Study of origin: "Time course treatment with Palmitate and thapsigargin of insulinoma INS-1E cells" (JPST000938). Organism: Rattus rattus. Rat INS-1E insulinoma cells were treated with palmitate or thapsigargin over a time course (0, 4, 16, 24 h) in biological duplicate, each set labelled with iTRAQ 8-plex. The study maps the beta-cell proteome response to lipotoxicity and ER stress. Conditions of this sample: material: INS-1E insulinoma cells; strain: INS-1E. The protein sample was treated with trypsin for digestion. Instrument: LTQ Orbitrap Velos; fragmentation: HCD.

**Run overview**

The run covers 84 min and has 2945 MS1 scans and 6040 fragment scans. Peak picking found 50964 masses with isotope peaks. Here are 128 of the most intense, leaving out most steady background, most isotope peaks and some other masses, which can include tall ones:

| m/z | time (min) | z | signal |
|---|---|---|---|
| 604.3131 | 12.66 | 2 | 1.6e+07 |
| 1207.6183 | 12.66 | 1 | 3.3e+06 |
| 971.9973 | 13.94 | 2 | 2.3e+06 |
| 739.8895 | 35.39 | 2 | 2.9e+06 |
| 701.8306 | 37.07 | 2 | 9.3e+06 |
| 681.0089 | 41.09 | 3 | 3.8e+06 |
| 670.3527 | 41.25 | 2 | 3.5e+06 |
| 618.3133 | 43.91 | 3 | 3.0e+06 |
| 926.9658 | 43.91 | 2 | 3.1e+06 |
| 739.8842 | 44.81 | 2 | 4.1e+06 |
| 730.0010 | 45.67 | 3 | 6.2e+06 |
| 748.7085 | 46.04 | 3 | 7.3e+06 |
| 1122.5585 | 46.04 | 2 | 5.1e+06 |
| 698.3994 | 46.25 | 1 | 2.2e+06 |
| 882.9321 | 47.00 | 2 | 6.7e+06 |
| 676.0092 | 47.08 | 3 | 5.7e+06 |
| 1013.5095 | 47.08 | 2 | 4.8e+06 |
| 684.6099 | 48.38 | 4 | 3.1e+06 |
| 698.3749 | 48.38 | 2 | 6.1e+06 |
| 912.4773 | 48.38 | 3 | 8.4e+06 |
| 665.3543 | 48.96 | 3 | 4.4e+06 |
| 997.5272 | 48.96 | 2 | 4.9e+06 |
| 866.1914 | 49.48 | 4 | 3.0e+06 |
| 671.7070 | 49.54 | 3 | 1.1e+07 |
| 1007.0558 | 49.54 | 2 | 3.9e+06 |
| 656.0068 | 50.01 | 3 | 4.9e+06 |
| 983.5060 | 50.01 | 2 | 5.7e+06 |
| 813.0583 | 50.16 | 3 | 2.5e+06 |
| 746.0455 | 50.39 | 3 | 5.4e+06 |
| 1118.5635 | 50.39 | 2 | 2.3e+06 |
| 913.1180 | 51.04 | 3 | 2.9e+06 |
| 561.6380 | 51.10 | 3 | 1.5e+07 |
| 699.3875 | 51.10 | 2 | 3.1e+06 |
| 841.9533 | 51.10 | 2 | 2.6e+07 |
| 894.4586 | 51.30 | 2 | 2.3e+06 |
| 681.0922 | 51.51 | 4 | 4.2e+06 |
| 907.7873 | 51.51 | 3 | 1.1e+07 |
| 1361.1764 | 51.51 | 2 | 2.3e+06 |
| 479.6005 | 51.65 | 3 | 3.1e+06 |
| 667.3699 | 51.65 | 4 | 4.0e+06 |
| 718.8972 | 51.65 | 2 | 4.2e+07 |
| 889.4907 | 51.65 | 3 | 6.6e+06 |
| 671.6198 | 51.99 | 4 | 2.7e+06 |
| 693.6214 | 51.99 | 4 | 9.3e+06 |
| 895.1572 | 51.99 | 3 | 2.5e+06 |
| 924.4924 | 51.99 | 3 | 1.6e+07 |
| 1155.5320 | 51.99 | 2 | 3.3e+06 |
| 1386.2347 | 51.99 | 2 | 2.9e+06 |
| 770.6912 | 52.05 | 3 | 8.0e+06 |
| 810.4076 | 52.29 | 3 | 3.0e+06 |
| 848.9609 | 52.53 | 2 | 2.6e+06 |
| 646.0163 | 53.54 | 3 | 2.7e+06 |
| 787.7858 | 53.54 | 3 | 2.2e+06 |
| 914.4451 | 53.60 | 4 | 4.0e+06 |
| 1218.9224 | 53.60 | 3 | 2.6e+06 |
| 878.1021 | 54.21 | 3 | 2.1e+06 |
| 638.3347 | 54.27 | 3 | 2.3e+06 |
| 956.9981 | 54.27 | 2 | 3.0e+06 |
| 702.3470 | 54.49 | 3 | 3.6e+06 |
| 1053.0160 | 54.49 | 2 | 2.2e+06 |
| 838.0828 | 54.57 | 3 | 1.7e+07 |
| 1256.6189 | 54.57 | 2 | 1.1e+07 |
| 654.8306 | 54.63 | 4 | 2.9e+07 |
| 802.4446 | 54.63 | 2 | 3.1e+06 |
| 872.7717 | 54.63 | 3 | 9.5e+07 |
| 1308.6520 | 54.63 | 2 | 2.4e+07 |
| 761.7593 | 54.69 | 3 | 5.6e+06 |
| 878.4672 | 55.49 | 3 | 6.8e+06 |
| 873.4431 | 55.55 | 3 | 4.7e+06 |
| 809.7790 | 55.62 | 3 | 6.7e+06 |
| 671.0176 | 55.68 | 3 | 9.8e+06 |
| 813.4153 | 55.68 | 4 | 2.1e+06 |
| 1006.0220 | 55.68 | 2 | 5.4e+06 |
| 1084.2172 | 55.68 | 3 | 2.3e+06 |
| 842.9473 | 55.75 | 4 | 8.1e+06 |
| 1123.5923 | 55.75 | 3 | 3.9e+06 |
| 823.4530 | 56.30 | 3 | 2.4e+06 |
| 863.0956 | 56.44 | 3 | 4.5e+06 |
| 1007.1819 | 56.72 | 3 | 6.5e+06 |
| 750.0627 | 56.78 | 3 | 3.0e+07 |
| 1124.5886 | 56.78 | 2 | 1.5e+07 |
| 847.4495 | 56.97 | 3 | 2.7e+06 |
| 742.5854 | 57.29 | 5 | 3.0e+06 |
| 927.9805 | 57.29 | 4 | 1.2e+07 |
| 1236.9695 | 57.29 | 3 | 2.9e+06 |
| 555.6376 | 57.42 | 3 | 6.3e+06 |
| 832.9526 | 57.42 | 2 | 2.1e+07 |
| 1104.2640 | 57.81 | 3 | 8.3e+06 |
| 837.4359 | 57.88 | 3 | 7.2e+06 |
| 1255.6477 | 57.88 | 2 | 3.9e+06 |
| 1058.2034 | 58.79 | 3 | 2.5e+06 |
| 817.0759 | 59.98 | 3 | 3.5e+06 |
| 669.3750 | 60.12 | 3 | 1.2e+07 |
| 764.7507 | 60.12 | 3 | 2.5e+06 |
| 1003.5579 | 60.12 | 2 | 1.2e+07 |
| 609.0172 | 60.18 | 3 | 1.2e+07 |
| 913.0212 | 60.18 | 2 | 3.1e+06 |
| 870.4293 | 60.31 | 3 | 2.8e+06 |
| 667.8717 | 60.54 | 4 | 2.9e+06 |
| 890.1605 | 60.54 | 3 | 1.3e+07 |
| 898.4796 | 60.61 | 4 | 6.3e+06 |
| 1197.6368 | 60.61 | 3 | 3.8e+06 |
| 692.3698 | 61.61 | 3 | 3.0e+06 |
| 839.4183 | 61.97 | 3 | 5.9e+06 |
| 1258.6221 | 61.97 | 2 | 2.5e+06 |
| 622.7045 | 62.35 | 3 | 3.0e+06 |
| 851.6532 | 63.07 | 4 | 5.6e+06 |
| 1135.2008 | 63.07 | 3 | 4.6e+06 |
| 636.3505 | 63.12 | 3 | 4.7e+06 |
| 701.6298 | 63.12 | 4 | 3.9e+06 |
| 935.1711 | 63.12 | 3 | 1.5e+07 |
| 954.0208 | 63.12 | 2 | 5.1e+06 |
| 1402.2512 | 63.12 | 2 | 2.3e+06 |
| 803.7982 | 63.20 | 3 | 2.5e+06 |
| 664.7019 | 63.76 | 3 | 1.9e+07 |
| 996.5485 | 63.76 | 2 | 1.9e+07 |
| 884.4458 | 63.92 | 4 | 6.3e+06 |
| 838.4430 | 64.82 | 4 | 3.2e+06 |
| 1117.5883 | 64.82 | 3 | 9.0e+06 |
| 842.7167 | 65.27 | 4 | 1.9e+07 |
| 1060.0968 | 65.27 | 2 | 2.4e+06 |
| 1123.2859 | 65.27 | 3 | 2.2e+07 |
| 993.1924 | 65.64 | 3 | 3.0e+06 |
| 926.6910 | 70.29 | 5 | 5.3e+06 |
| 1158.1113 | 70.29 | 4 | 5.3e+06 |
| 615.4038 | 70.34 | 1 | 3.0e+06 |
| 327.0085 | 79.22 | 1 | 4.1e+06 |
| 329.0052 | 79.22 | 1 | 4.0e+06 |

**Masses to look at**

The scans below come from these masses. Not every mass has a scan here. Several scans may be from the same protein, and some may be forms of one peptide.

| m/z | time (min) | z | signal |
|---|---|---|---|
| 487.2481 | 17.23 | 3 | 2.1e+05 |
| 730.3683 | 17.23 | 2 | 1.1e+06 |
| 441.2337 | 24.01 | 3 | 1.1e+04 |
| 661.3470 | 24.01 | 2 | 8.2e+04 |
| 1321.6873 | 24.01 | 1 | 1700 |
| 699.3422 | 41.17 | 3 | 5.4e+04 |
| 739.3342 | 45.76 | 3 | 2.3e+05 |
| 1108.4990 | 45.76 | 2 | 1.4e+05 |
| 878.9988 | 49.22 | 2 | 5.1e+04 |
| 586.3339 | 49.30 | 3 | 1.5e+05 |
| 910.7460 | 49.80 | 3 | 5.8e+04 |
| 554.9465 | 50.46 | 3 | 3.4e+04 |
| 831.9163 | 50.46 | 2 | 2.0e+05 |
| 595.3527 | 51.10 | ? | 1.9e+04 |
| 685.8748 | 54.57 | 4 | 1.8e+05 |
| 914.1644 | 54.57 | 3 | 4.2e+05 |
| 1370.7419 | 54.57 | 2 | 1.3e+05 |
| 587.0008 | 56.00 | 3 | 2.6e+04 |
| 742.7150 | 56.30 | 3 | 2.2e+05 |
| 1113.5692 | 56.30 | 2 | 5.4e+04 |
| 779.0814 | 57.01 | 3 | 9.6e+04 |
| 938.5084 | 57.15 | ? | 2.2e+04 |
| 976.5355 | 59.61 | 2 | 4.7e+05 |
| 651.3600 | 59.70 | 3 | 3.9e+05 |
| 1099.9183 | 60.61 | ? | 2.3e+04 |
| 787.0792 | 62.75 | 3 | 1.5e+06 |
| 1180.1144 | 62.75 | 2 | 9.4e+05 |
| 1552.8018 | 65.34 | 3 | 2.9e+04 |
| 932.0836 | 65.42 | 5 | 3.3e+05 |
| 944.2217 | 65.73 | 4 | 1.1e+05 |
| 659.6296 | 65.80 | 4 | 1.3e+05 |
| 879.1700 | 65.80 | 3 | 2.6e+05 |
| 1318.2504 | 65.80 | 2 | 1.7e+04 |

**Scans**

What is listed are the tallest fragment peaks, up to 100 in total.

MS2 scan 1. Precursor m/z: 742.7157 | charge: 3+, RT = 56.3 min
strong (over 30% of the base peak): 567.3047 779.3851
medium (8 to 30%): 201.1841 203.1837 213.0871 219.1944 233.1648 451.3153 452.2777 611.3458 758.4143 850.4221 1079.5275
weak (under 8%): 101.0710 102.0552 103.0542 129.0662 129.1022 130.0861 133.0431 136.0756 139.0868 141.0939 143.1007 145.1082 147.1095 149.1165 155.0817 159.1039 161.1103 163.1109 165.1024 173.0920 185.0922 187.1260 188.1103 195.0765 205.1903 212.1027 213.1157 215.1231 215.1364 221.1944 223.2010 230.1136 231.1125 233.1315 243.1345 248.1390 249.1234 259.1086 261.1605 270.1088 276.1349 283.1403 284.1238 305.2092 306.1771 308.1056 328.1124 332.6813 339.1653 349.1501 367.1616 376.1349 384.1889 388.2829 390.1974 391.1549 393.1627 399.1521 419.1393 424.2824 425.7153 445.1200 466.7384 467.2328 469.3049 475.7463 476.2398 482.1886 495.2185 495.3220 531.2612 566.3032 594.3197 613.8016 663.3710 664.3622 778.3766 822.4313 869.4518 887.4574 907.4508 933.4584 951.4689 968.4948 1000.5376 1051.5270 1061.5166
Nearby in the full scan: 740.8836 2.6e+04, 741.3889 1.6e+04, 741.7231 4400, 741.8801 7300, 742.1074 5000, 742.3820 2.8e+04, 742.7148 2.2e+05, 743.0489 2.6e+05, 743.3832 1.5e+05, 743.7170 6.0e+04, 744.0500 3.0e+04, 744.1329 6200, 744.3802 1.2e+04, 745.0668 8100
Assigned peaks: 451.32 = y1 +K[iTRAQ8plex]; 611.35 = y2 +C[Carbamidomethyl]; 306.18 = y2²⁺; 758.41 = y3 +F; 887.46 = y4 +E; 1000.54 = y5 +I; 452.28 = b1 +[iTRAQ8plex]-F; 567.30 = b2 +D; 664.36 = b3 +P; 779.39 = b4 +D; 850.42 = b5 +A; 951.47 = b6 +T; 1079.53 = b7 +Q; 594.32 = y2-NH3; 869.45 = y4-H2O; 933.46 = b6-H2O; 1061.52 = b7-H2O; 424.28 = a1; 822.43 = a5; 1051.53 = a7; 155.08 = internal AT-H2O; 173.09 = internal AT; 185.09 = internal DP-CO; 212.10 = internal TQ-H2O; 213.09 = internal DP; 215.14 = internal IE-CO; 230.11 = internal TQ; 233.16 = internal FI-CO; 243.13 = internal IE; 248.14 = internal QF-CO; 261.16 = internal FI; 276.13 = internal QF; 284.12 = internal PDA; 308.11 = internal FC[Carbamidomethyl]; 328.11 = internal DPD; 390.20 = internal FIE; 399.15 = internal DPDA; 101.07 = immonium Q; 102.06 = immonium E; 133.04 = immonium C(cam); 305.21 = tag ion
Match: [iTRAQ8plex]-FDPDATQFIEFC[Carbamidomethyl]K[iTRAQ8plex]
Est. probability: 99%
Alternative assignments: -

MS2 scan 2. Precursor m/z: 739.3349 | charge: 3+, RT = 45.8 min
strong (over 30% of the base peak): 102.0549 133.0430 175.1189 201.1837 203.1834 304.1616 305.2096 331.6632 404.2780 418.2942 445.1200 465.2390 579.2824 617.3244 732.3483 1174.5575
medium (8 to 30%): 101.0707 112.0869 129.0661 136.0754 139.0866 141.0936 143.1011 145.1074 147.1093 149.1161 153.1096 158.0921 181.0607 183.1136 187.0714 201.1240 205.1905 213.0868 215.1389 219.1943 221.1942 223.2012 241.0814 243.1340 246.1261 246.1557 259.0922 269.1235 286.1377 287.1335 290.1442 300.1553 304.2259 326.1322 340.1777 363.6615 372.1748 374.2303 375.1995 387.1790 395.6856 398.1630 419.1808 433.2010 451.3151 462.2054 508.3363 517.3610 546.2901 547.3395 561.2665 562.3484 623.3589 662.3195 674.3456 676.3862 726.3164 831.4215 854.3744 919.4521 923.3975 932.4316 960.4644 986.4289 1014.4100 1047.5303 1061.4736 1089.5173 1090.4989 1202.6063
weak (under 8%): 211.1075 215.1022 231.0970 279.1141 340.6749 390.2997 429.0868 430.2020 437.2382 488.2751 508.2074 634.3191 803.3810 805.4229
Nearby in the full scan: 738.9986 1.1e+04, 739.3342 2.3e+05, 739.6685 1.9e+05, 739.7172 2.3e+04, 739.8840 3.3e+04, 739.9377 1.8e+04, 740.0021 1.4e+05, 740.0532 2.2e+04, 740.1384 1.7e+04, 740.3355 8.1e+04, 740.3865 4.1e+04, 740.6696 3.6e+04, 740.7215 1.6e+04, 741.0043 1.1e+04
Assigned peaks: 175.12 = y1 +R; 304.16 = y2 +E; 433.20 = y3 +E; 546.29 = y4 +L; 617.32 = y5 +A; 732.35 = y6 +D; 831.42 = y7 +V; 960.46 = y8 +E; 1089.52 = y9 +E; 1202.61 = y10 +L; 465.24 = b1 +[iTRAQ8plex]-C[Carbamidomethyl]; 579.28 = b2 +N; 726.32 = b3 +M[Oxidation]; 854.37 = b4 +Q; 1014.41 = b5 +C[Carbamidomethyl]; 158.09 = y1-NH3; 287.13 = y2-NH3; 300.16 = y5-H2O²⁺; 561.27 = b2-H2O; 662.32 = b3-CH4SO; 437.24 = a1; 986.43 = a5; 286.14 = internal VDA; 372.17 = internal LEE; 101.07 = immonium Q; 102.05 = immonium E; 112.09 = immonium R-NH3; 133.04 = immonium C(cam); 305.21 = tag ion
Match: [iTRAQ8plex]-C[Carbamidomethyl]NM[Oxidation]QC[Carbamidomethyl]LEEVDALEER
Est. probability: 99%
Alternative assignments: -

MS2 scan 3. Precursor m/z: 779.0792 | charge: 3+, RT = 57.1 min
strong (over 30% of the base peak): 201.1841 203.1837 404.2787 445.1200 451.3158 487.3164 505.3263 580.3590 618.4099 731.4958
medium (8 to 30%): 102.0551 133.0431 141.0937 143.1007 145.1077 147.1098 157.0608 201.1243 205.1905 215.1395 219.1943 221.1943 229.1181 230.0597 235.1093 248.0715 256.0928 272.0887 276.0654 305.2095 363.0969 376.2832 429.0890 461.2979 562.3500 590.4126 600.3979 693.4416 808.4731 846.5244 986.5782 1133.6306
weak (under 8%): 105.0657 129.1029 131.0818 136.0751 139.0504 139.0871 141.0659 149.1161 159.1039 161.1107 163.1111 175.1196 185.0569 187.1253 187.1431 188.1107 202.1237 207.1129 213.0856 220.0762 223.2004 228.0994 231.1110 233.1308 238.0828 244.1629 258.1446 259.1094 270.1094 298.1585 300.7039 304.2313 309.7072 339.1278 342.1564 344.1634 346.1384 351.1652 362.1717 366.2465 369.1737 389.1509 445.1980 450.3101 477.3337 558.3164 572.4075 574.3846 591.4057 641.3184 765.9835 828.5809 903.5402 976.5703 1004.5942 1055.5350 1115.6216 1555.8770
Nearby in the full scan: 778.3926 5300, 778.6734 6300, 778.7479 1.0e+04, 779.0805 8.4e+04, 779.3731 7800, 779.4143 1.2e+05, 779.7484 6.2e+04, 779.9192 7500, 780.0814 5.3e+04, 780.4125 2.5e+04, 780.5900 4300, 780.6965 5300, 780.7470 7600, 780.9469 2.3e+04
Assigned peaks: 451.32 = y1 +K[iTRAQ8plex]; 580.36 = y2 +E; 693.44 = y3 +L; 808.47 = y4 +D; 1055.54 = y6 +SC[Carbamidomethyl]; 404.28 = b1 +[iTRAQ8plex]-V; 505.33 = b2 +T; 618.41 = b3 +L; 731.50 = b4 +L; 846.52 = b5 +D; 903.54 = b6 +G; 1004.59 = b7 +T; 1133.63 = b8 +E; 562.35 = y2-H2O; 487.32 = b2-H2O; 600.40 = b3-H2O; 986.58 = b7-H2O; 1115.62 = b8-H2O; 376.28 = a1; 477.33 = a2; 590.41 = a3; 187.14 = internal TL-CO; 201.12 = internal LD-CO; 207.11 = internal FS-CO; 215.14 = internal TL; 220.08 = internal SC[Carbamidomethyl]-CO; 229.12 = internal LD; 230.06 = internal SC[Carbamidomethyl]-H2O; 235.11 = internal FS; 248.07 = internal SC[Carbamidomethyl]; 276.07 = internal C[Carbamidomethyl]D; 363.10 = internal SC[Carbamidomethyl]D; 389.15 = internal C[Carbamidomethyl]DL; 102.06 = immonium E; 133.04 = immonium C(cam); 305.21 = tag ion; 202.12 = internal LD-CO+i; 591.41 = a3+i
Match: [iTRAQ8plex]-VTLLDGTEFSC[Carbamidomethyl]DLEK[iTRAQ8plex]
Est. probability: 99%
Alternative assignments: -

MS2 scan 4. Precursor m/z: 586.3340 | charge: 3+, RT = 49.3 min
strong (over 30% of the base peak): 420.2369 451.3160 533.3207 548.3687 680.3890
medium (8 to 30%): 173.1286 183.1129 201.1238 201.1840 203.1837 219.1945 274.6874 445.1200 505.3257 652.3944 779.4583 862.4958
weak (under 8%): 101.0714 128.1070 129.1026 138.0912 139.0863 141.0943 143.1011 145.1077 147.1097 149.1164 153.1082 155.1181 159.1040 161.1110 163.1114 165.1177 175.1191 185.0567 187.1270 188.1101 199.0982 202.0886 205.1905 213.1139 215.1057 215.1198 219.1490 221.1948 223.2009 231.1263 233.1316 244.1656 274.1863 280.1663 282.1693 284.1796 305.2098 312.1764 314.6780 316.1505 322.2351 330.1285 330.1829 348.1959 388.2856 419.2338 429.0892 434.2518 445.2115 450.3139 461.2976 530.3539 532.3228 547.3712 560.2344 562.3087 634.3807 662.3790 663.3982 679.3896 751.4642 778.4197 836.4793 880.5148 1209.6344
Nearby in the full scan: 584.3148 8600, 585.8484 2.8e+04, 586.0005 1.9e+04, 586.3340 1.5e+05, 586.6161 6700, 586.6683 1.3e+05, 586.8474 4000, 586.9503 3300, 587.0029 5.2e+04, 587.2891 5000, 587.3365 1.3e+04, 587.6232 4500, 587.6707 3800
Assigned peaks: 451.32 = y1 +K[iTRAQ8plex]; 548.37 = y2 +P; 274.69 = y2²⁺; 663.40 = y3 +D; 778.42 = y4 +D; 420.24 = b1 +[iTRAQ8plex]-D; 533.32 = b2 +L; 680.39 = b3 +F; 779.46 = b4 +V; 880.51 = b5 +T; 1209.63 = b8 +VDD; 530.35 = y2-H2O; 662.38 = b3-H2O; 862.50 = b5-H2O; 505.33 = a2; 652.39 = a3; 751.46 = a4; 173.13 = internal VT-CO; 183.11 = internal VT-H2O; 201.12 = internal VT; 215.11 = internal VD; 316.15 = internal TVD; 330.13 = internal VDD; 330.18 = internal FVT-H2O; 348.20 = internal FVT; 305.21 = tag ion
Match: [iTRAQ8plex]-DLFVTVDDPK[iTRAQ8plex]
Est. probability: 99%
Alternative assignments: -

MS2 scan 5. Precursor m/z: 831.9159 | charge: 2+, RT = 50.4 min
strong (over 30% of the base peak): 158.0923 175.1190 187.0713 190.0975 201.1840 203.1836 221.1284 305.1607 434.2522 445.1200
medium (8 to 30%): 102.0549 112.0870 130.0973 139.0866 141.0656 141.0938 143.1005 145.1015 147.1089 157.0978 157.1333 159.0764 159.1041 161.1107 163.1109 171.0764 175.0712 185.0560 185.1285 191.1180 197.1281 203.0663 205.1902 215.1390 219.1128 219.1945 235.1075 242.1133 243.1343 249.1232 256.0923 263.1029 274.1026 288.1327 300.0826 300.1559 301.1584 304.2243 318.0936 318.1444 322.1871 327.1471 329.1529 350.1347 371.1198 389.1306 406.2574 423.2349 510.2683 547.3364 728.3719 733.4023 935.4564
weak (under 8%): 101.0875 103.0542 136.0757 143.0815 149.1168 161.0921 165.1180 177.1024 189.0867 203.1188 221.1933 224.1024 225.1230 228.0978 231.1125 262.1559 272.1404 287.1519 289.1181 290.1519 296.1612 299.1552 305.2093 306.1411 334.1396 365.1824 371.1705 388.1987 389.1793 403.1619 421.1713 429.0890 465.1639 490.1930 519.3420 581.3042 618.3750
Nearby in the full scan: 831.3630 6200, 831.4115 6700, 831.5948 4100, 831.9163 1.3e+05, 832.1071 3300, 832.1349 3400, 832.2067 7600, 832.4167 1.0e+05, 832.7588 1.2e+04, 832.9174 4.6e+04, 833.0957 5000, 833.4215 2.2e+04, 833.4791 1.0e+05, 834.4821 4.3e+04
Assigned peaks: 175.12 = y1 +R; 322.19 = y2 +F; 423.23 = y3 +T; 510.27 = y4 +S; 581.30 = y5 +A; 728.37 = y6 +F; 434.25 = b1 +[iTRAQ8plex]-E; 547.34 = b2 +L; 618.38 = b3 +A; 733.40 = b4 +D; 935.46 = b6 +SD; 158.09 = y1-NH3; 305.16 = y2-NH3; 406.26 = a1; 519.34 = a2; 256.09 = internal ADS-H2O; 274.10 = internal ADS; 288.13 = internal FAS-H2O; 300.08 = internal DSD-H2O; 300.16 = internal LAD; 306.14 = internal FAS; 318.09 = internal DSD; 334.14 = internal DFA; 350.13 = internal SDF; 389.13 = internal ADSD; 421.17 = internal SDFA; 465.16 = internal DSDF; 102.05 = immonium E; 112.09 = immonium R-NH3; 305.21 = tag ion
Match: [iTRAQ8plex]-ELADSDFASTFR
Est. probability: 99%
Alternative assignments: -

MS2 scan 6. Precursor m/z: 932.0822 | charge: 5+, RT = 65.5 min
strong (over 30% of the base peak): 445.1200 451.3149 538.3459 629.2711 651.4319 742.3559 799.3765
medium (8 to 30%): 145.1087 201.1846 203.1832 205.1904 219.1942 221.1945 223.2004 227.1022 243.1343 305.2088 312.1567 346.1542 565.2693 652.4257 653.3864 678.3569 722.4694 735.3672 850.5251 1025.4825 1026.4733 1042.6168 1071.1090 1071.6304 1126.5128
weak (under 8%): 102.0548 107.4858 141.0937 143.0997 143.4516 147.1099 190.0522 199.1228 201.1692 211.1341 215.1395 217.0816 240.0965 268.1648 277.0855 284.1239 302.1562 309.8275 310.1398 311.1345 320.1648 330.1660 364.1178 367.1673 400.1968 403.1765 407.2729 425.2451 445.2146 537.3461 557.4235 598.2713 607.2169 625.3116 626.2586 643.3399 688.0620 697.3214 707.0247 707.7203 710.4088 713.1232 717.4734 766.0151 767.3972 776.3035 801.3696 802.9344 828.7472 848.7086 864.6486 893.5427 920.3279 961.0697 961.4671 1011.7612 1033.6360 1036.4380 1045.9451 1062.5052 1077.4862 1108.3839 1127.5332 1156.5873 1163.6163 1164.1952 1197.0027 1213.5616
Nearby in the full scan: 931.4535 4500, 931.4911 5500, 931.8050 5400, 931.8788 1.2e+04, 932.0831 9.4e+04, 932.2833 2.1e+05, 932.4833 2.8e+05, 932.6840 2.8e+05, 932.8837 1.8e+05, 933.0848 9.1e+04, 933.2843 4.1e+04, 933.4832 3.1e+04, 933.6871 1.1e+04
Assigned peaks: 451.31 = y1 +K[iTRAQ8plex]; 538.35 = y2 +S; 651.43 = y3 +L; 722.47 = y4 +A; 850.53 = y5 +Q; 961.07 = y12²⁺; 1042.62 = y13²⁺ +Y; 1071.11 = y14²⁺ +G; 190.05 = b1 +[Acetyl]-M[Oxidation]; 346.15 = b2 +R; 403.18 = b3 +G; 629.27 = b5 +PE; 742.36 = b6 +L; 799.38 = b7 +G; 400.20 = b7²⁺; 1025.48 = b9 +PE; 1126.51 = b10 +T; 1213.56 = b11 +S; 565.27 = b5-CH4SO; 678.36 = b6-CH4SO; 735.37 = b7-CH4SO; 961.47 = b9-CH4SO; 1062.51 = b10-CH4SO; 598.27 = b11-H2O²⁺; 1036.44 = b19-H2O²⁺; 215.14 = internal TL; 217.08 = internal DT; 227.10 = internal PE; 243.13 = internal EL; 268.16 = internal LGP; 277.09 = internal M[Oxidation]E; 284.12 = internal GPE; 312.16 = internal LDT-H2O; 330.17 = internal LDT; 364.12 = internal SM[Oxidation]E; 653.39 = internal GYK[iTRAQ8plex]; 710.41 = internal GYK[iTRAQ8plex]G; 102.05 = immonium E; 305.21 = tag ion; 652.43 = y3+i; 1026.47 = b9+i; 1127.53 = b10+i
Match: [Acetyl]-M[Oxidation]RGPELGPETSM[Oxidation]EGDVLDTLEALGYK[iTRAQ8plex]GPLLEEQALSK[iTRAQ8plex]
Est. probability: 90%
Alternative assignments: -

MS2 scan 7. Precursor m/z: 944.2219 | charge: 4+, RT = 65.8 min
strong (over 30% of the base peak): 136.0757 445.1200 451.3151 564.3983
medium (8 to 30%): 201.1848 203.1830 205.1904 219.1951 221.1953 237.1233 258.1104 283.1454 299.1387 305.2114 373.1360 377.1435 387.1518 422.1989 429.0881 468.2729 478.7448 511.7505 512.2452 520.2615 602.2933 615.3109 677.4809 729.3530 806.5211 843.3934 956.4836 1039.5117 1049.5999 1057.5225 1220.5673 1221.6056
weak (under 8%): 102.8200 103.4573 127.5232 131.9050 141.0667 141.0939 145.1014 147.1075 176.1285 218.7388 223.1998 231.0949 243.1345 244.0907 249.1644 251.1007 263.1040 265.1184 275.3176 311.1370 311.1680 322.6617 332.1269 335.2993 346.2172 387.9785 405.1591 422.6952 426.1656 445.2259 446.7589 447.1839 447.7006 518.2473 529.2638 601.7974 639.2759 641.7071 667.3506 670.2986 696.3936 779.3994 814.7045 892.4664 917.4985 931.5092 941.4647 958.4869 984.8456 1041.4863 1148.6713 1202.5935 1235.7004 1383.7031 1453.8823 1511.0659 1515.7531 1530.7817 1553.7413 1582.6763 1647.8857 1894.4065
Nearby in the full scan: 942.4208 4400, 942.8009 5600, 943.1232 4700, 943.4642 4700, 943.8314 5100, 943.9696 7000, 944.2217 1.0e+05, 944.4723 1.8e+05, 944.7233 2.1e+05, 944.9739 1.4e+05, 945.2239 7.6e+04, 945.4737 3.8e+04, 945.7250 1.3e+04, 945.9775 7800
Assigned peaks: 451.32 = y1 +K[iTRAQ8plex]; 564.40 = y2 +L; 677.48 = y3 +L; 806.52 = y4 +E; 1049.60 = y6 +DQ; 1148.67 = y7 +V; 1235.70 = y8 +S; 958.49 = y14²⁺; 468.27 = b1 +[iTRAQ8plex]-Y; 615.31 = b2 +M[Oxidation]; 729.35 = b3 +N; 843.39 = b4 +N; 956.48 = b5 +I; 1057.52 = b6 +T; 1220.57 = b7 +Y; 779.40 = b4-CH4SO; 892.47 = b5-CH4SO; 1039.51 = b6-H2O; 1202.59 = b7-H2O; 231.09 = internal TE; 237.12 = internal TY-CO; 243.13 = internal EI; 244.09 = internal DQ; 251.10 = internal YS; 258.11 = internal QE; 263.10 = internal FD; 265.12 = internal TY; 283.15 = internal YF-CO; 311.14 = internal YF; 373.14 = internal DQE; 377.14 = internal FDN; 405.16 = internal SSTE; 426.17 = internal YFD; 136.08 = immonium Y; 305.21 = tag ion
Match: [iTRAQ8plex]-YM[Oxidation]NNITYYFDNVSSTEIYSVDQELLK[iTRAQ8plex]
Est. probability: 99%
Alternative assignments: -

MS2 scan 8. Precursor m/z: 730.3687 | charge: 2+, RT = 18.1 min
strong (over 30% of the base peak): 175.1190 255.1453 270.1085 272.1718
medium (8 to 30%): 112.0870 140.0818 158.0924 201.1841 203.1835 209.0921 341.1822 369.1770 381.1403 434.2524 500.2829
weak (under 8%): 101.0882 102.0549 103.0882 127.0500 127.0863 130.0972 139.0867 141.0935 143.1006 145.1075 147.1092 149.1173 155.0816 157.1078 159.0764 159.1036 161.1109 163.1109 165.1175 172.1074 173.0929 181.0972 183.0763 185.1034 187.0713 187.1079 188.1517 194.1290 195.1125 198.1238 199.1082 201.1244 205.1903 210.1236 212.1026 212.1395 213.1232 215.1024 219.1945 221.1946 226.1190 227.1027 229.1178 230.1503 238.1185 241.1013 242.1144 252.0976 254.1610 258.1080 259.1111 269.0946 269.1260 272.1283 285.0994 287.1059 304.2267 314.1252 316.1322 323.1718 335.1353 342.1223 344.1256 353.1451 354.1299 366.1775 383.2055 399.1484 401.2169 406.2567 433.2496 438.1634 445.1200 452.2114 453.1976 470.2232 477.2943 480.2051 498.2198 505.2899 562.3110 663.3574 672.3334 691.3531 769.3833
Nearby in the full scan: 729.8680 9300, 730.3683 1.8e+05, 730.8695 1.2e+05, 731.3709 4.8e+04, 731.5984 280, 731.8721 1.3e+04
Assigned peaks: 175.12 = y1 +R; 272.17 = y2 +P; 401.22 = y3 +E; 500.28 = y4 +V; 672.33 = y6 +GD; 769.38 = y7 +P; 434.25 = b1 +[iTRAQ8plex]-E; 505.29 = b2 +A; 562.31 = b3 +G; 691.35 = b4 +E; 157.11 = y1-H2O; 158.09 = y1-NH3; 254.16 = y2-H2O; 255.15 = y2-NH3; 383.21 = y3-H2O; 406.26 = a1; 477.29 = a2; 663.36 = a4; 127.09 = internal PG-CO; 155.08 = internal PG; 159.08 = internal GE-CO; 187.07 = internal GE; 187.11 = internal DV-CO; 199.11 = internal EP-CO; 201.12 = internal VE-CO; 209.09 = internal EP-H2O; 215.10 = internal DV; 227.10 = internal EP; 229.12 = internal VE; 258.11 = internal AGE; 270.11 = internal PGD; 272.13 = internal GDV; 369.18 = internal PGDV; 399.15 = internal EPGD; 498.22 = internal PGDVE; 102.05 = immonium E; 112.09 = immonium R-NH3
Match: [iTRAQ8plex]-EAGEPGDVEPR
Est. probability: 99%
Alternative assignments: -

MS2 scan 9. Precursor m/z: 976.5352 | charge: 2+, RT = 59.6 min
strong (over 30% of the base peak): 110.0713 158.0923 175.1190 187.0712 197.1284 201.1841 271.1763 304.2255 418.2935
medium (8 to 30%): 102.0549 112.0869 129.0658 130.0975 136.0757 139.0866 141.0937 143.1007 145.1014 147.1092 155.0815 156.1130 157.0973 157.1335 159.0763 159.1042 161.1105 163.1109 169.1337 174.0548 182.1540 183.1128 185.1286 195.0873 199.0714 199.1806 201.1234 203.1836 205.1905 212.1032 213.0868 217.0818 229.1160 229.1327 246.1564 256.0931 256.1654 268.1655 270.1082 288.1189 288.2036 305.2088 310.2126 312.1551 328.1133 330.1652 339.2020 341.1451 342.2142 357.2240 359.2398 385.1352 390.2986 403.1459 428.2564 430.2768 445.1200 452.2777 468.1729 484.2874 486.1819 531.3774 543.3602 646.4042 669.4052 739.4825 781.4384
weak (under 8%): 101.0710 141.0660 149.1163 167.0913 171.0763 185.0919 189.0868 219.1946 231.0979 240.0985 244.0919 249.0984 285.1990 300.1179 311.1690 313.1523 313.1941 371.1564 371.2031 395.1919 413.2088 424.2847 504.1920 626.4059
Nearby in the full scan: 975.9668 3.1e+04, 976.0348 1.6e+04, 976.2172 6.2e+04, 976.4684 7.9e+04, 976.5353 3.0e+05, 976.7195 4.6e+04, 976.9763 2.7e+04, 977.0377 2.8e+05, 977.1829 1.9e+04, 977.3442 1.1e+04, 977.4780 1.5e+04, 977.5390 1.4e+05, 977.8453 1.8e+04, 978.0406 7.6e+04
Assigned peaks: 175.12 = y1 +R; 288.20 = y2 +L; 359.24 = y3 +A; 430.28 = y4 +A; 543.36 = y5 +L; 418.29 = b1 +[iTRAQ8plex]-L; 531.38 = b2 +L; 646.40 = b3 +D; 158.09 = y1-NH3; 271.18 = y2-NH3; 342.21 = y3-NH3; 626.41 = y6-CH4SO; 739.48 = y7-CH4SO; 390.30 = a1; 256.17 = internal LAA; 270.11 = internal TGE-H2O; 288.12 = internal TGE; 312.16 = internal LDT-H2O; 330.17 = internal LDT; 403.15 = internal DTGE; 102.05 = immonium E; 112.09 = immonium R-NH3; 305.21 = tag ion
Match: [iTRAQ8plex]-LLDTGETDLM[Oxidation]LAALR
Est. probability: 99%
Alternative assignments: -

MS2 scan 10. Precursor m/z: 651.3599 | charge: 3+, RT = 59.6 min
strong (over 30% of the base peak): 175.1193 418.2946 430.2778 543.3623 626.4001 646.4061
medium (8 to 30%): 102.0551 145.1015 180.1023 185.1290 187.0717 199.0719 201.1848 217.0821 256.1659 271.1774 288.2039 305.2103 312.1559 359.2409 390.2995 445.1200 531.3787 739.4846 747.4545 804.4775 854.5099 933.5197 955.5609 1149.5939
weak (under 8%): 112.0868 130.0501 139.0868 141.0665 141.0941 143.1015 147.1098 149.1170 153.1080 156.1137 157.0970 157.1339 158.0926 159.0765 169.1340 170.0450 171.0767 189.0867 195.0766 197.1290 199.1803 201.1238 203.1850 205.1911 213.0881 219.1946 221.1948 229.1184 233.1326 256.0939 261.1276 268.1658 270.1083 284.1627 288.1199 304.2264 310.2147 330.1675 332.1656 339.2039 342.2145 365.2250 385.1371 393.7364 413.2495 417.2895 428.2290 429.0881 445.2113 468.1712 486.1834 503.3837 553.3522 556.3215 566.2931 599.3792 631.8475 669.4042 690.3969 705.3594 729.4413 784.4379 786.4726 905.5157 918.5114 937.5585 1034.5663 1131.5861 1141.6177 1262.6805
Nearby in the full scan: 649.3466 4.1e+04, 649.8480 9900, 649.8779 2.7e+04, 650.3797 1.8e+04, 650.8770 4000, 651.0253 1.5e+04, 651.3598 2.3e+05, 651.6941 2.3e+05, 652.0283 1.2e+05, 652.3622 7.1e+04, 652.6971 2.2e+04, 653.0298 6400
Same neutral mass as scan 9, at another charge and at about the same time. The peaks in common include scan 9's b1, b2, b3, y1, y2, y3, y4 and y5.
Assigned peaks: 175.12 = y1 +R; 288.20 = y2 +L; 359.24 = y3 +A; 430.28 = y4 +A; 543.36 = y5 +L; 690.40 = y6 +M[Oxidation]; 918.51 = y8 +DL; 418.29 = b1 +[iTRAQ8plex]-L; 531.38 = b2 +L; 646.41 = b3 +D; 747.45 = b4 +T; 804.48 = b5 +G; 933.52 = b6 +E; 1034.57 = b7 +T; 1149.59 = b8 +D; 1262.68 = b9 +L; 158.09 = y1-NH3; 271.18 = y2-NH3; 342.21 = y3-NH3; 413.25 = y4-NH3; 626.40 = y6-CH4SO; 739.48 = y7-CH4SO; 854.51 = y8-CH4SO; 955.56 = y9-CH4SO; 566.29 = y10-NH3²⁺; 1141.62 = y11-CH4SO; 729.44 = b4-H2O; 786.47 = b5-H2O; 1131.59 = b8-H2O; 390.30 = a1; 503.38 = a2; 905.52 = a6; 141.07 = internal TG-H2O; 157.13 = internal LA-CO; 159.08 = internal TG; 185.13 = internal LA; 187.07 = internal GE; 189.09 = internal DT-CO; 199.07 = internal DT-H2O; 201.12 = internal LD-CO; 217.08 = internal DT; 229.12 = internal LD; 233.13 = internal LM[Oxidation]-CO; 256.17 = internal LAA; 261.13 = internal LM[Oxidation]; 270.11 = internal TGE-H2O; 288.12 = internal TGE; 312.16 = internal LDT-H2O; 330.17 = internal LDT; 332.17 = internal M[Oxidation]LA; 102.06 = immonium E; 112.09 = immonium R-NH3; 305.21 = tag ion
Match: [iTRAQ8plex]-LLDTGETDLM[Oxidation]LAALR
Est. probability: 99%
Alternative assignments: -

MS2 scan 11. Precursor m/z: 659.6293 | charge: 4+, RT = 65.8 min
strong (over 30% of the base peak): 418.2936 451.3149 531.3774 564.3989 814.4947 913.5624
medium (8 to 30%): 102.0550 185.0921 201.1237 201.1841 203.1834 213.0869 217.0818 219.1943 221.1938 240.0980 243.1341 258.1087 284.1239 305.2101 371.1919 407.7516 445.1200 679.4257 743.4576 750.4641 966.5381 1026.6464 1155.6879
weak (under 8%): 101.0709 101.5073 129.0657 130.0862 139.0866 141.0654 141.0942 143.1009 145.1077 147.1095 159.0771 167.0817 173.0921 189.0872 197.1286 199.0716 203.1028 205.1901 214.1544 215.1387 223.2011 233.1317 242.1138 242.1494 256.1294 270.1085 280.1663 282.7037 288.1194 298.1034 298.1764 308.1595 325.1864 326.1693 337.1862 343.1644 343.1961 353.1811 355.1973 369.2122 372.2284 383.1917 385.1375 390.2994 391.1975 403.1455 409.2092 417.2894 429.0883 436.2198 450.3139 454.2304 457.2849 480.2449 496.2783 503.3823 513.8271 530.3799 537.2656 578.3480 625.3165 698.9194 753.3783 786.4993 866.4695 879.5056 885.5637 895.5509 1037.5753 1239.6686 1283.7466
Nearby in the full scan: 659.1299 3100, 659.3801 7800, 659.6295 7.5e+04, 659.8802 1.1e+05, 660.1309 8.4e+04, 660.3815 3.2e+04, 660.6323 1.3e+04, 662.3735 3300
Assigned peaks: 451.31 = y1 +K[iTRAQ8plex]; 564.40 = y2 +I; 282.70 = y2²⁺; 679.43 = y3 +D; 750.46 = y4 +A; 879.51 = y5 +E; 966.54 = y6 +S; 1037.58 = y7 +A; 1239.67 = y9 +TT; 418.29 = b1 +[iTRAQ8plex]-L; 531.38 = b2 +L; 743.46 = b4 +PD; 814.49 = b5 +A; 913.56 = b6 +V; 1026.65 = b7 +L; 1155.69 = b8 +E; 1283.75 = b9 +Q; 895.55 = b6-H2O; 390.30 = a1; 503.38 = a2; 786.50 = a5; 885.56 = a6; 141.07 = internal AS-H2O; 159.08 = internal AS; 173.09 = internal TA; 185.09 = internal PD-CO; 189.09 = internal SE-CO; 197.13 = internal LT-H2O; 199.07 = internal SE-H2O; 203.10 = internal TT; 213.09 = internal PD; 214.15 = internal QL-CO; 215.14 = internal LT; 217.08 = internal SE; 240.10 = internal EQ-H2O; 242.15 = internal QL; 243.13 = internal LE; 258.11 = internal EQ; 270.11 = internal ASE-H2O; 284.12 = internal PDA; 288.12 = internal ASE; 325.19 = internal QLT-H2O; 326.17 = internal LPD; 343.20 = internal QLT; 353.18 = internal LEQ-H2O; 371.19 = internal LEQ; 383.19 = internal PDAV; 403.15 = internal SEAD; 496.28 = internal PDAVL; 625.32 = internal PDAVLE; 101.07 = immonium Q; 102.06 = immonium E; 305.21 = tag ion
Match: [iTRAQ8plex]-LLPDAVLEQLTTASEADIK[iTRAQ8plex]
Est. probability: 99%
Alternative assignments: -

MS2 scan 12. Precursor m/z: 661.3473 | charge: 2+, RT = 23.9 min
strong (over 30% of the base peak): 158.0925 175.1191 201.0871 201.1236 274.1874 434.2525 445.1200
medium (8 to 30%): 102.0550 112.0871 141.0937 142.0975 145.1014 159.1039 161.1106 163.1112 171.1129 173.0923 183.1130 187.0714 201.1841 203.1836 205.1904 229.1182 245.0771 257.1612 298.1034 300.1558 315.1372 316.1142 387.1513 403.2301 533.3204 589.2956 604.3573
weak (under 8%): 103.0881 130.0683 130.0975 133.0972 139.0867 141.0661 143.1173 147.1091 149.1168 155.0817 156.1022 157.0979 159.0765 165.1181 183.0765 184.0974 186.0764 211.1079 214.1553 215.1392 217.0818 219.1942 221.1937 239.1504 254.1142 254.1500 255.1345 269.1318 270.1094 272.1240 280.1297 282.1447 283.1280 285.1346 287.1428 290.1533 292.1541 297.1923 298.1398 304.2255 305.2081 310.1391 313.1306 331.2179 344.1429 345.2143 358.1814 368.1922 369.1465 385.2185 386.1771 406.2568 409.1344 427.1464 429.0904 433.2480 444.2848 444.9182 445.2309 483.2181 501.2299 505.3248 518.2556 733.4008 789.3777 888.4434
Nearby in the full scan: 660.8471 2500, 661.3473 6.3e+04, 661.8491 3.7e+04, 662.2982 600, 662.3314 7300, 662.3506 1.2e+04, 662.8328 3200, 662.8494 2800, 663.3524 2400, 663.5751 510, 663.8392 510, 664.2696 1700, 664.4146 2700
Assigned peaks: 175.12 = y1 +R; 274.19 = y2 +V; 403.23 = y3 +E; 518.26 = y4 +D; 589.30 = y5 +A; 789.38 = y7 +AE; 888.44 = y8 +V; 434.25 = b1 +[iTRAQ8plex]-E; 533.32 = b2 +V; 604.36 = b3 +A; 733.40 = b4 +E; 158.09 = y1-NH3; 257.16 = y2-NH3; 385.22 = y3-H2O; 501.23 = y4-NH3; 406.26 = a1; 505.32 = a2; 254.11 = internal AEA-H2O; 272.12 = internal AEA; 282.14 = internal VAE-H2O; 298.10 = internal EAD-H2O; 300.16 = internal VAE; 316.11 = internal EAD; 344.14 = internal DEV; 387.15 = internal AEAD; 102.06 = immonium E; 112.09 = immonium R-NH3; 305.21 = tag ion
Match: [iTRAQ8plex]-EVAEADEVR
Est. probability: 99%
Alternative assignments: -

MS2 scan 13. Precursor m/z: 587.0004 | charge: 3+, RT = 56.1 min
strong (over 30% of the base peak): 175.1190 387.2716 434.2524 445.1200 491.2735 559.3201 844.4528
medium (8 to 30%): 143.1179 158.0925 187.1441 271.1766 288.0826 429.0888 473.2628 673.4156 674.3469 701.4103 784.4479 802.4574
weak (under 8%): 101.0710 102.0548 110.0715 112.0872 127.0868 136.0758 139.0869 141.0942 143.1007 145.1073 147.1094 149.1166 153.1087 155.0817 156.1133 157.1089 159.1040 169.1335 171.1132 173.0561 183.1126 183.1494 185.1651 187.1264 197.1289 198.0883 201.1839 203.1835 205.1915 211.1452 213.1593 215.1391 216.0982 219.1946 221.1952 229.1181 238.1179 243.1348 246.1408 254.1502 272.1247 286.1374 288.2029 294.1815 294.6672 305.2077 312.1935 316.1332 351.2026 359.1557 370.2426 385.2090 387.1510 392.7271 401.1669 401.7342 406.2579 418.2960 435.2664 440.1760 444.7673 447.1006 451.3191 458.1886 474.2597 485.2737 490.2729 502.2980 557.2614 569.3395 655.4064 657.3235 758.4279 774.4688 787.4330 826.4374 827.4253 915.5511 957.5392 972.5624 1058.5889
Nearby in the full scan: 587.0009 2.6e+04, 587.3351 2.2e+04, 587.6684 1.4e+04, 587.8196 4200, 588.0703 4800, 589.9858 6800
Assigned peaks: 175.12 = y1 +R; 288.20 = y2 +L; 387.27 = y3 +V; 502.30 = y4 +D; 559.32 = y5 +G; 674.35 = y6 +D; 787.43 = y7 +L; 844.45 = y8 +G; 957.54 = y9 +L; 1058.59 = y10 +T; 434.25 = b1 +[iTRAQ8plex]-E; 491.27 = b2 +G; 701.41 = b4 +PL; 802.46 = b5 +T; 915.55 = b6 +L; 972.56 = b7 +G; 157.11 = y1-H2O; 158.09 = y1-NH3; 271.18 = y2-NH3; 370.24 = y3-NH3; 485.27 = y4-NH3; 243.13 = y4-NH3²⁺; 657.32 = y6-NH3; 385.21 = y7-H2O²⁺; 826.44 = y8-H2O; 827.43 = y8-NH3; 473.26 = b2-H2O; 784.45 = b5-H2O; 406.26 = a1; 673.42 = a4; 774.47 = a5; 127.09 = internal GP-CO; 143.12 = internal LG-CO; 155.08 = internal GP; 171.11 = internal LG; 173.06 = internal DG; 183.15 = internal PL-CO; 185.17 = internal VL-CO; 187.14 = internal LT-CO; 197.13 = internal LT-H2O; 211.15 = internal PL; 213.16 = internal VL; 215.14 = internal LT; 229.12 = internal LD; 272.12 = internal GDV; 286.14 = internal GLD; 288.08 = internal DGD; 294.18 = internal PLT-H2O; 312.19 = internal PLT; 387.15 = internal DGDV; 401.17 = internal LDGD; 102.05 = immonium E; 112.09 = immonium R-NH3; 305.21 = tag ion; 474.26 = b2-H2O+i
Match: [iTRAQ8plex]-EGPLTLGLDGDVLR
Est. probability: 99%
Alternative assignments: -

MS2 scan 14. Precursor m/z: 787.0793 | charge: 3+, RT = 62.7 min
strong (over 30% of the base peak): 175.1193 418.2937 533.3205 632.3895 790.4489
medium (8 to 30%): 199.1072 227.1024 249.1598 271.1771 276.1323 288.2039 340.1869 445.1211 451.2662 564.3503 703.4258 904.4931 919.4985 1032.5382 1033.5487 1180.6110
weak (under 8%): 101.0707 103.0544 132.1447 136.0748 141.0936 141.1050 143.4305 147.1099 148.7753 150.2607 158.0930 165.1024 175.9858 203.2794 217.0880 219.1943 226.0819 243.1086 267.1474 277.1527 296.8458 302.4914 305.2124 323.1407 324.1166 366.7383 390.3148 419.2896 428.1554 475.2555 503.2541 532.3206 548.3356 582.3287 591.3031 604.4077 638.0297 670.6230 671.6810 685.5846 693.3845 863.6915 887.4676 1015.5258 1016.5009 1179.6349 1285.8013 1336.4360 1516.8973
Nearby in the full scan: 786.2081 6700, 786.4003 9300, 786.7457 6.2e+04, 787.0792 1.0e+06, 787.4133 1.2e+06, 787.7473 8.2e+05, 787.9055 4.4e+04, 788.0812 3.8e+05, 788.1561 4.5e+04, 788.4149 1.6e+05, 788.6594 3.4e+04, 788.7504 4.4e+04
Assigned peaks: 175.12 = y1 +R; 288.20 = y2 +I; 451.27 = y3 +Y; 564.35 = y4 +L; 693.38 = y5 +E; 790.45 = y6 +P; 904.49 = y7 +N; 1032.54 = y8 +Q; 1179.63 = y9 +F; 418.29 = b1 +[iTRAQ8plex]-L; 533.32 = b2 +D; 632.39 = b3 +V; 703.43 = b4 +A; 919.50 = b6 +TD; 1033.55 = b7 +N; 1180.61 = b8 +F; 158.09 = y1-NH3; 271.18 = y2-NH3; 887.47 = y7-NH3; 1015.53 = b7-H2O; 1016.50 = b7-NH3; 604.41 = a3; 199.11 = internal PE-CO; 227.10 = internal PE; 243.11 = internal QN; 249.16 = internal LY-CO; 276.13 = internal FQ; 277.15 = internal LY; 340.19 = internal PEL; 503.25 = internal PELY; 101.07 = immonium Q; 136.07 = immonium Y; 305.21 = tag ion; 419.29 = b1+i
Match: [iTRAQ8plex]-LDVATDNFFQNPELYIR
Est. probability: 99%
Alternative assignments: -

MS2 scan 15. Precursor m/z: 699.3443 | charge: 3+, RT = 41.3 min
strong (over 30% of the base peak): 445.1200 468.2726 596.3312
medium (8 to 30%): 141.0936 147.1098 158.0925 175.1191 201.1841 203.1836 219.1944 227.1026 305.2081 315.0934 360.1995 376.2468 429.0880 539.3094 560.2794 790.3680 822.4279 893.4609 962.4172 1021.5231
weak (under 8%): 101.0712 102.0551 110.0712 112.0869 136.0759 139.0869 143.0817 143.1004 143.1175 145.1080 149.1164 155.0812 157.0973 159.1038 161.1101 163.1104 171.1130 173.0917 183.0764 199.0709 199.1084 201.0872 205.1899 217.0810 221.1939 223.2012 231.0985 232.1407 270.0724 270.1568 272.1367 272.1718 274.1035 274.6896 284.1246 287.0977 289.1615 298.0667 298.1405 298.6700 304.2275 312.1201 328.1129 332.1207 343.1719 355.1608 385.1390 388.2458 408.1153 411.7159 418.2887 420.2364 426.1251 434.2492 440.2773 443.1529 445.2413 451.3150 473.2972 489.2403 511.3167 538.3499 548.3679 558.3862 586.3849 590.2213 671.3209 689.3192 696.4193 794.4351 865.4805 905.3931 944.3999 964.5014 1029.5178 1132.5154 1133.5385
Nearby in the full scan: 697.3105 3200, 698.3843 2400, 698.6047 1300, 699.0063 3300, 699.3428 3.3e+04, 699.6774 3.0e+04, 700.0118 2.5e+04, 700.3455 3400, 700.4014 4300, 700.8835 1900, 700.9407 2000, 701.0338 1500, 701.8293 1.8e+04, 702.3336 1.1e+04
Assigned peaks: 175.12 = y1 +R; 232.14 = y2 +G; 289.16 = y3 +G; 360.20 = y4 +A; 489.24 = y5 +E; 560.28 = y6 +A; 689.32 = y7 +E; 790.37 = y8 +T; 905.39 = y9 +D; 962.42 = y10 +G; 1132.52 = y12 +GL; 468.27 = b1 +[iTRAQ8plex]-Y; 539.31 = b2 +A; 596.33 = b3 +G; 822.43 = b5 +PE; 893.46 = b6 +A; 964.50 = b7 +A; 1021.52 = b8 +G; 158.09 = y1-NH3; 272.14 = y3-NH3; 343.17 = y4-NH3; 671.32 = y7-H2O; 944.40 = y10-H2O; 440.28 = a1; 511.32 = a2; 794.44 = a5; 865.48 = a6; 274.10 = internal GDT; 284.12 = internal GPE; 298.14 = internal PEA; 355.16 = internal AGPE; 102.06 = immonium E; 112.09 = immonium R-NH3; 136.08 = immonium Y; 305.21 = tag ion
Match: [iTRAQ8plex]-YAGPEAAGLGDTEAEAGGR
Est. probability: 99%
Alternative assignments: -

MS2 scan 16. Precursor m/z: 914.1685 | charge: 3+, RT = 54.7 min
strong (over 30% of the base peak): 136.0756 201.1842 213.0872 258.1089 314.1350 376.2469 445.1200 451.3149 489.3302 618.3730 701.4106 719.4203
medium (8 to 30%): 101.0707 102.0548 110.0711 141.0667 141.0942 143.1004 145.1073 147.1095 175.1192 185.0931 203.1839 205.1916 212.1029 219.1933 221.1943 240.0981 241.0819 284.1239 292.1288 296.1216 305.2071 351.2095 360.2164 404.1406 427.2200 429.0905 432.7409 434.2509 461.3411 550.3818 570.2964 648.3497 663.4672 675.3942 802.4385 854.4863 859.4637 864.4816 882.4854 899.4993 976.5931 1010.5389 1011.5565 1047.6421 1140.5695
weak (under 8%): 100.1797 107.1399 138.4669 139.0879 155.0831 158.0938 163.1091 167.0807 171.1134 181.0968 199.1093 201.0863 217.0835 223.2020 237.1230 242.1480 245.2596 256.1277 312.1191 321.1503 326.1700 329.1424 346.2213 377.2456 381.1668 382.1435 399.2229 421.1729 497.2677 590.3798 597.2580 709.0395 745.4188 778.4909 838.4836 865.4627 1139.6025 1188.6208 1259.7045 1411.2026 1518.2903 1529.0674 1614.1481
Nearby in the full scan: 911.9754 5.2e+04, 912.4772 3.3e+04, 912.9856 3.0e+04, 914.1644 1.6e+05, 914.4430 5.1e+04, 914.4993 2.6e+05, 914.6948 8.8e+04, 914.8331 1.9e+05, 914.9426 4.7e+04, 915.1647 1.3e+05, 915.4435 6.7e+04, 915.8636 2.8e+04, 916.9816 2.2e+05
Assigned peaks: 451.31 = y1 +K[iTRAQ8plex]; 550.38 = y2 +V; 663.47 = y3 +L; 778.49 = y4 +D; 976.59 = y6 +PT; 1047.64 = y7 +A; 1259.70 = y9 +PD; 376.25 = b1 +[iTRAQ8plex]-A; 489.33 = b2 +I; 618.37 = b3 +E; 719.42 = b4 +T; 882.49 = b5 +Y; 1010.54 = b6 +Q; 701.41 = b4-H2O; 864.48 = b5-H2O; 461.34 = a2; 590.38 = a3; 854.49 = a5; 171.11 = internal PT-CO; 181.10 = internal PT-H2O; 185.09 = internal PD-CO; 199.11 = internal PT; 201.09 = internal EA; 213.09 = internal PD; 217.08 = internal TD; 240.10 = internal QE-H2O; 258.11 = internal QE; 284.12 = internal PDA; 292.13 = internal YQ; 296.12 = internal PTD-H2O; 314.14 = internal PTD; 326.17 = internal LPD; 329.14 = internal QEA; 421.17 = internal YQE; 427.22 = internal PTDL; 101.07 = immonium Q; 102.05 = immonium E; 136.08 = immonium Y; 305.21 = tag ion; 377.25 = b1+i; 1011.56 = b6+i
Match: [iTRAQ8plex]-AIETYQEAASLPDAPTDLVK[iTRAQ8plex]
Est. probability: 99%
Alternative assignments: -

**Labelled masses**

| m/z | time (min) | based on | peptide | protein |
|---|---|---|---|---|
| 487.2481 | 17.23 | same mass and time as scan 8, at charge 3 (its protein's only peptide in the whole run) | [iTRAQ8plex]-EAGEPGDVEPR | G3bp1 (rests on one peptide) |
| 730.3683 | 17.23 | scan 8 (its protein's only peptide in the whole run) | [iTRAQ8plex]-EAGEPGDVEPR | G3bp1 (rests on one peptide) |
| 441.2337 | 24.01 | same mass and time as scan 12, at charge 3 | [iTRAQ8plex]-EVAEADEVR | Plec |
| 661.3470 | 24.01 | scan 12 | [iTRAQ8plex]-EVAEADEVR | Plec |
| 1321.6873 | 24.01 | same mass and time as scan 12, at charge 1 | [iTRAQ8plex]-EVAEADEVR | Plec |
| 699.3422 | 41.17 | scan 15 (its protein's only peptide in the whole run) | [iTRAQ8plex]-YAGPEAAGLGDTEAEAGGR | Ddx51 (rests on one peptide) |
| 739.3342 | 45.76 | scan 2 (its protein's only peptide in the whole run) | [iTRAQ8plex]-C[Carbamidomethyl]NM[Oxidation]QC[Carbamidomethyl]LEEVDALEER | Tpmt (rests on one peptide) |
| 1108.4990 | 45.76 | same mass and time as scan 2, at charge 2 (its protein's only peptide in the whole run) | [iTRAQ8plex]-C[Carbamidomethyl]NM[Oxidation]QC[Carbamidomethyl]LEEVDALEER | Tpmt (rests on one peptide) |
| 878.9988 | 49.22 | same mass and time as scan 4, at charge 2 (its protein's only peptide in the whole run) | [iTRAQ8plex]-DLFVTVDDPK[iTRAQ8plex] | Snx30 (rests on one peptide) |
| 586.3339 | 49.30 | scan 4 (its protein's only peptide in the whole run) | [iTRAQ8plex]-DLFVTVDDPK[iTRAQ8plex] | Snx30 (rests on one peptide) |
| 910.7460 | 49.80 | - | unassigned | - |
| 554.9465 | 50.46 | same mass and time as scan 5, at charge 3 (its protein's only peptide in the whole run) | [iTRAQ8plex]-ELADSDFASTFR | Cops7a (rests on one peptide) |
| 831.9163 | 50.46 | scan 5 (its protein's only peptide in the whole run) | [iTRAQ8plex]-ELADSDFASTFR | Cops7a (rests on one peptide) |
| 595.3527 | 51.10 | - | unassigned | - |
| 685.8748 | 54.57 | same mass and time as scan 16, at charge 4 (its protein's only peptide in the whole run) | [iTRAQ8plex]-AIETYQEAASLPDAPTDLVK[iTRAQ8plex] | Asph (rests on one peptide) |
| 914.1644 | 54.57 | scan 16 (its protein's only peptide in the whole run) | [iTRAQ8plex]-AIETYQEAASLPDAPTDLVK[iTRAQ8plex] | Asph (rests on one peptide) |
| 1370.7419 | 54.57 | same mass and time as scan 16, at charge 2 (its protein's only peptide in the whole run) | [iTRAQ8plex]-AIETYQEAASLPDAPTDLVK[iTRAQ8plex] | Asph (rests on one peptide) |
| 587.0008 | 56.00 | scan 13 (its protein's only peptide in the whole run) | [iTRAQ8plex]-EGPLTLGLDGDVLR | Slc45a1 (rests on one peptide) |
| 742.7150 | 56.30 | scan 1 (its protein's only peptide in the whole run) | [iTRAQ8plex]-FDPDATQFIEFC[Carbamidomethyl]K[iTRAQ8plex] | Scn3a (or a close relative) (rests on one peptide) |
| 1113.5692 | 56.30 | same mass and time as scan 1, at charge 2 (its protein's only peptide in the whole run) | [iTRAQ8plex]-FDPDATQFIEFC[Carbamidomethyl]K[iTRAQ8plex] | Scn3a (or a close relative) (rests on one peptide) |
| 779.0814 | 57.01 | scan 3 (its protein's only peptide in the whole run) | [iTRAQ8plex]-VTLLDGTEFSC[Carbamidomethyl]DLEK[iTRAQ8plex] | Epb41l2 (rests on one peptide) |
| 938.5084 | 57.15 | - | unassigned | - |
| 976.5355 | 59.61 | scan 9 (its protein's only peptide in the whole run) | [iTRAQ8plex]-LLDTGETDLM[Oxidation]LAALR | Unc45a (rests on one peptide) |
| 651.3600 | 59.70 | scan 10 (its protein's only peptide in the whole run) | [iTRAQ8plex]-LLDTGETDLM[Oxidation]LAALR | Unc45a (rests on one peptide) |
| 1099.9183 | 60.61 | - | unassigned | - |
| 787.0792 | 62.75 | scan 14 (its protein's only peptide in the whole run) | [iTRAQ8plex]-LDVATDNFFQNPELYIR | Dcun1d1 (rests on one peptide) |
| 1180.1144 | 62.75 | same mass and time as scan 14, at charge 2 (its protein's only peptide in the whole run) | [iTRAQ8plex]-LDVATDNFFQNPELYIR | Dcun1d1 (rests on one peptide) |
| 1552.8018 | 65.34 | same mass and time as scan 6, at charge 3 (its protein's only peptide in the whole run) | [Acetyl]-M[Oxidation]RGPELGPETSM[Oxidation]EGDVLDTLEALGYK[iTRAQ8plex]GPLLEEQALSK[iTRAQ8plex] | Fam98b (rests on one peptide) |
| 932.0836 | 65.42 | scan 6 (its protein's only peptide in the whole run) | [Acetyl]-M[Oxidation]RGPELGPETSM[Oxidation]EGDVLDTLEALGYK[iTRAQ8plex]GPLLEEQALSK[iTRAQ8plex] | Fam98b (rests on one peptide) |
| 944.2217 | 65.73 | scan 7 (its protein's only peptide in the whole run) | [iTRAQ8plex]-YM[Oxidation]NNITYYFDNVSSTEIYSVDQELLK[iTRAQ8plex] | Larp1 (rests on one peptide) |
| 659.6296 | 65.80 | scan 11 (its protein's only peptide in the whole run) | [iTRAQ8plex]-LLPDAVLEQLTTASEADIK[iTRAQ8plex] | Nol7 (rests on one peptide) |
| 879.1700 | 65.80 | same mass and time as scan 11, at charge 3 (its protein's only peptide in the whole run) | [iTRAQ8plex]-LLPDAVLEQLTTASEADIK[iTRAQ8plex] | Nol7 (rests on one peptide) |
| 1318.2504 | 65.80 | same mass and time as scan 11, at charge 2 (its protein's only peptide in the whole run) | [iTRAQ8plex]-LLPDAVLEQLTTASEADIK[iTRAQ8plex] | Nol7 (rests on one peptide) |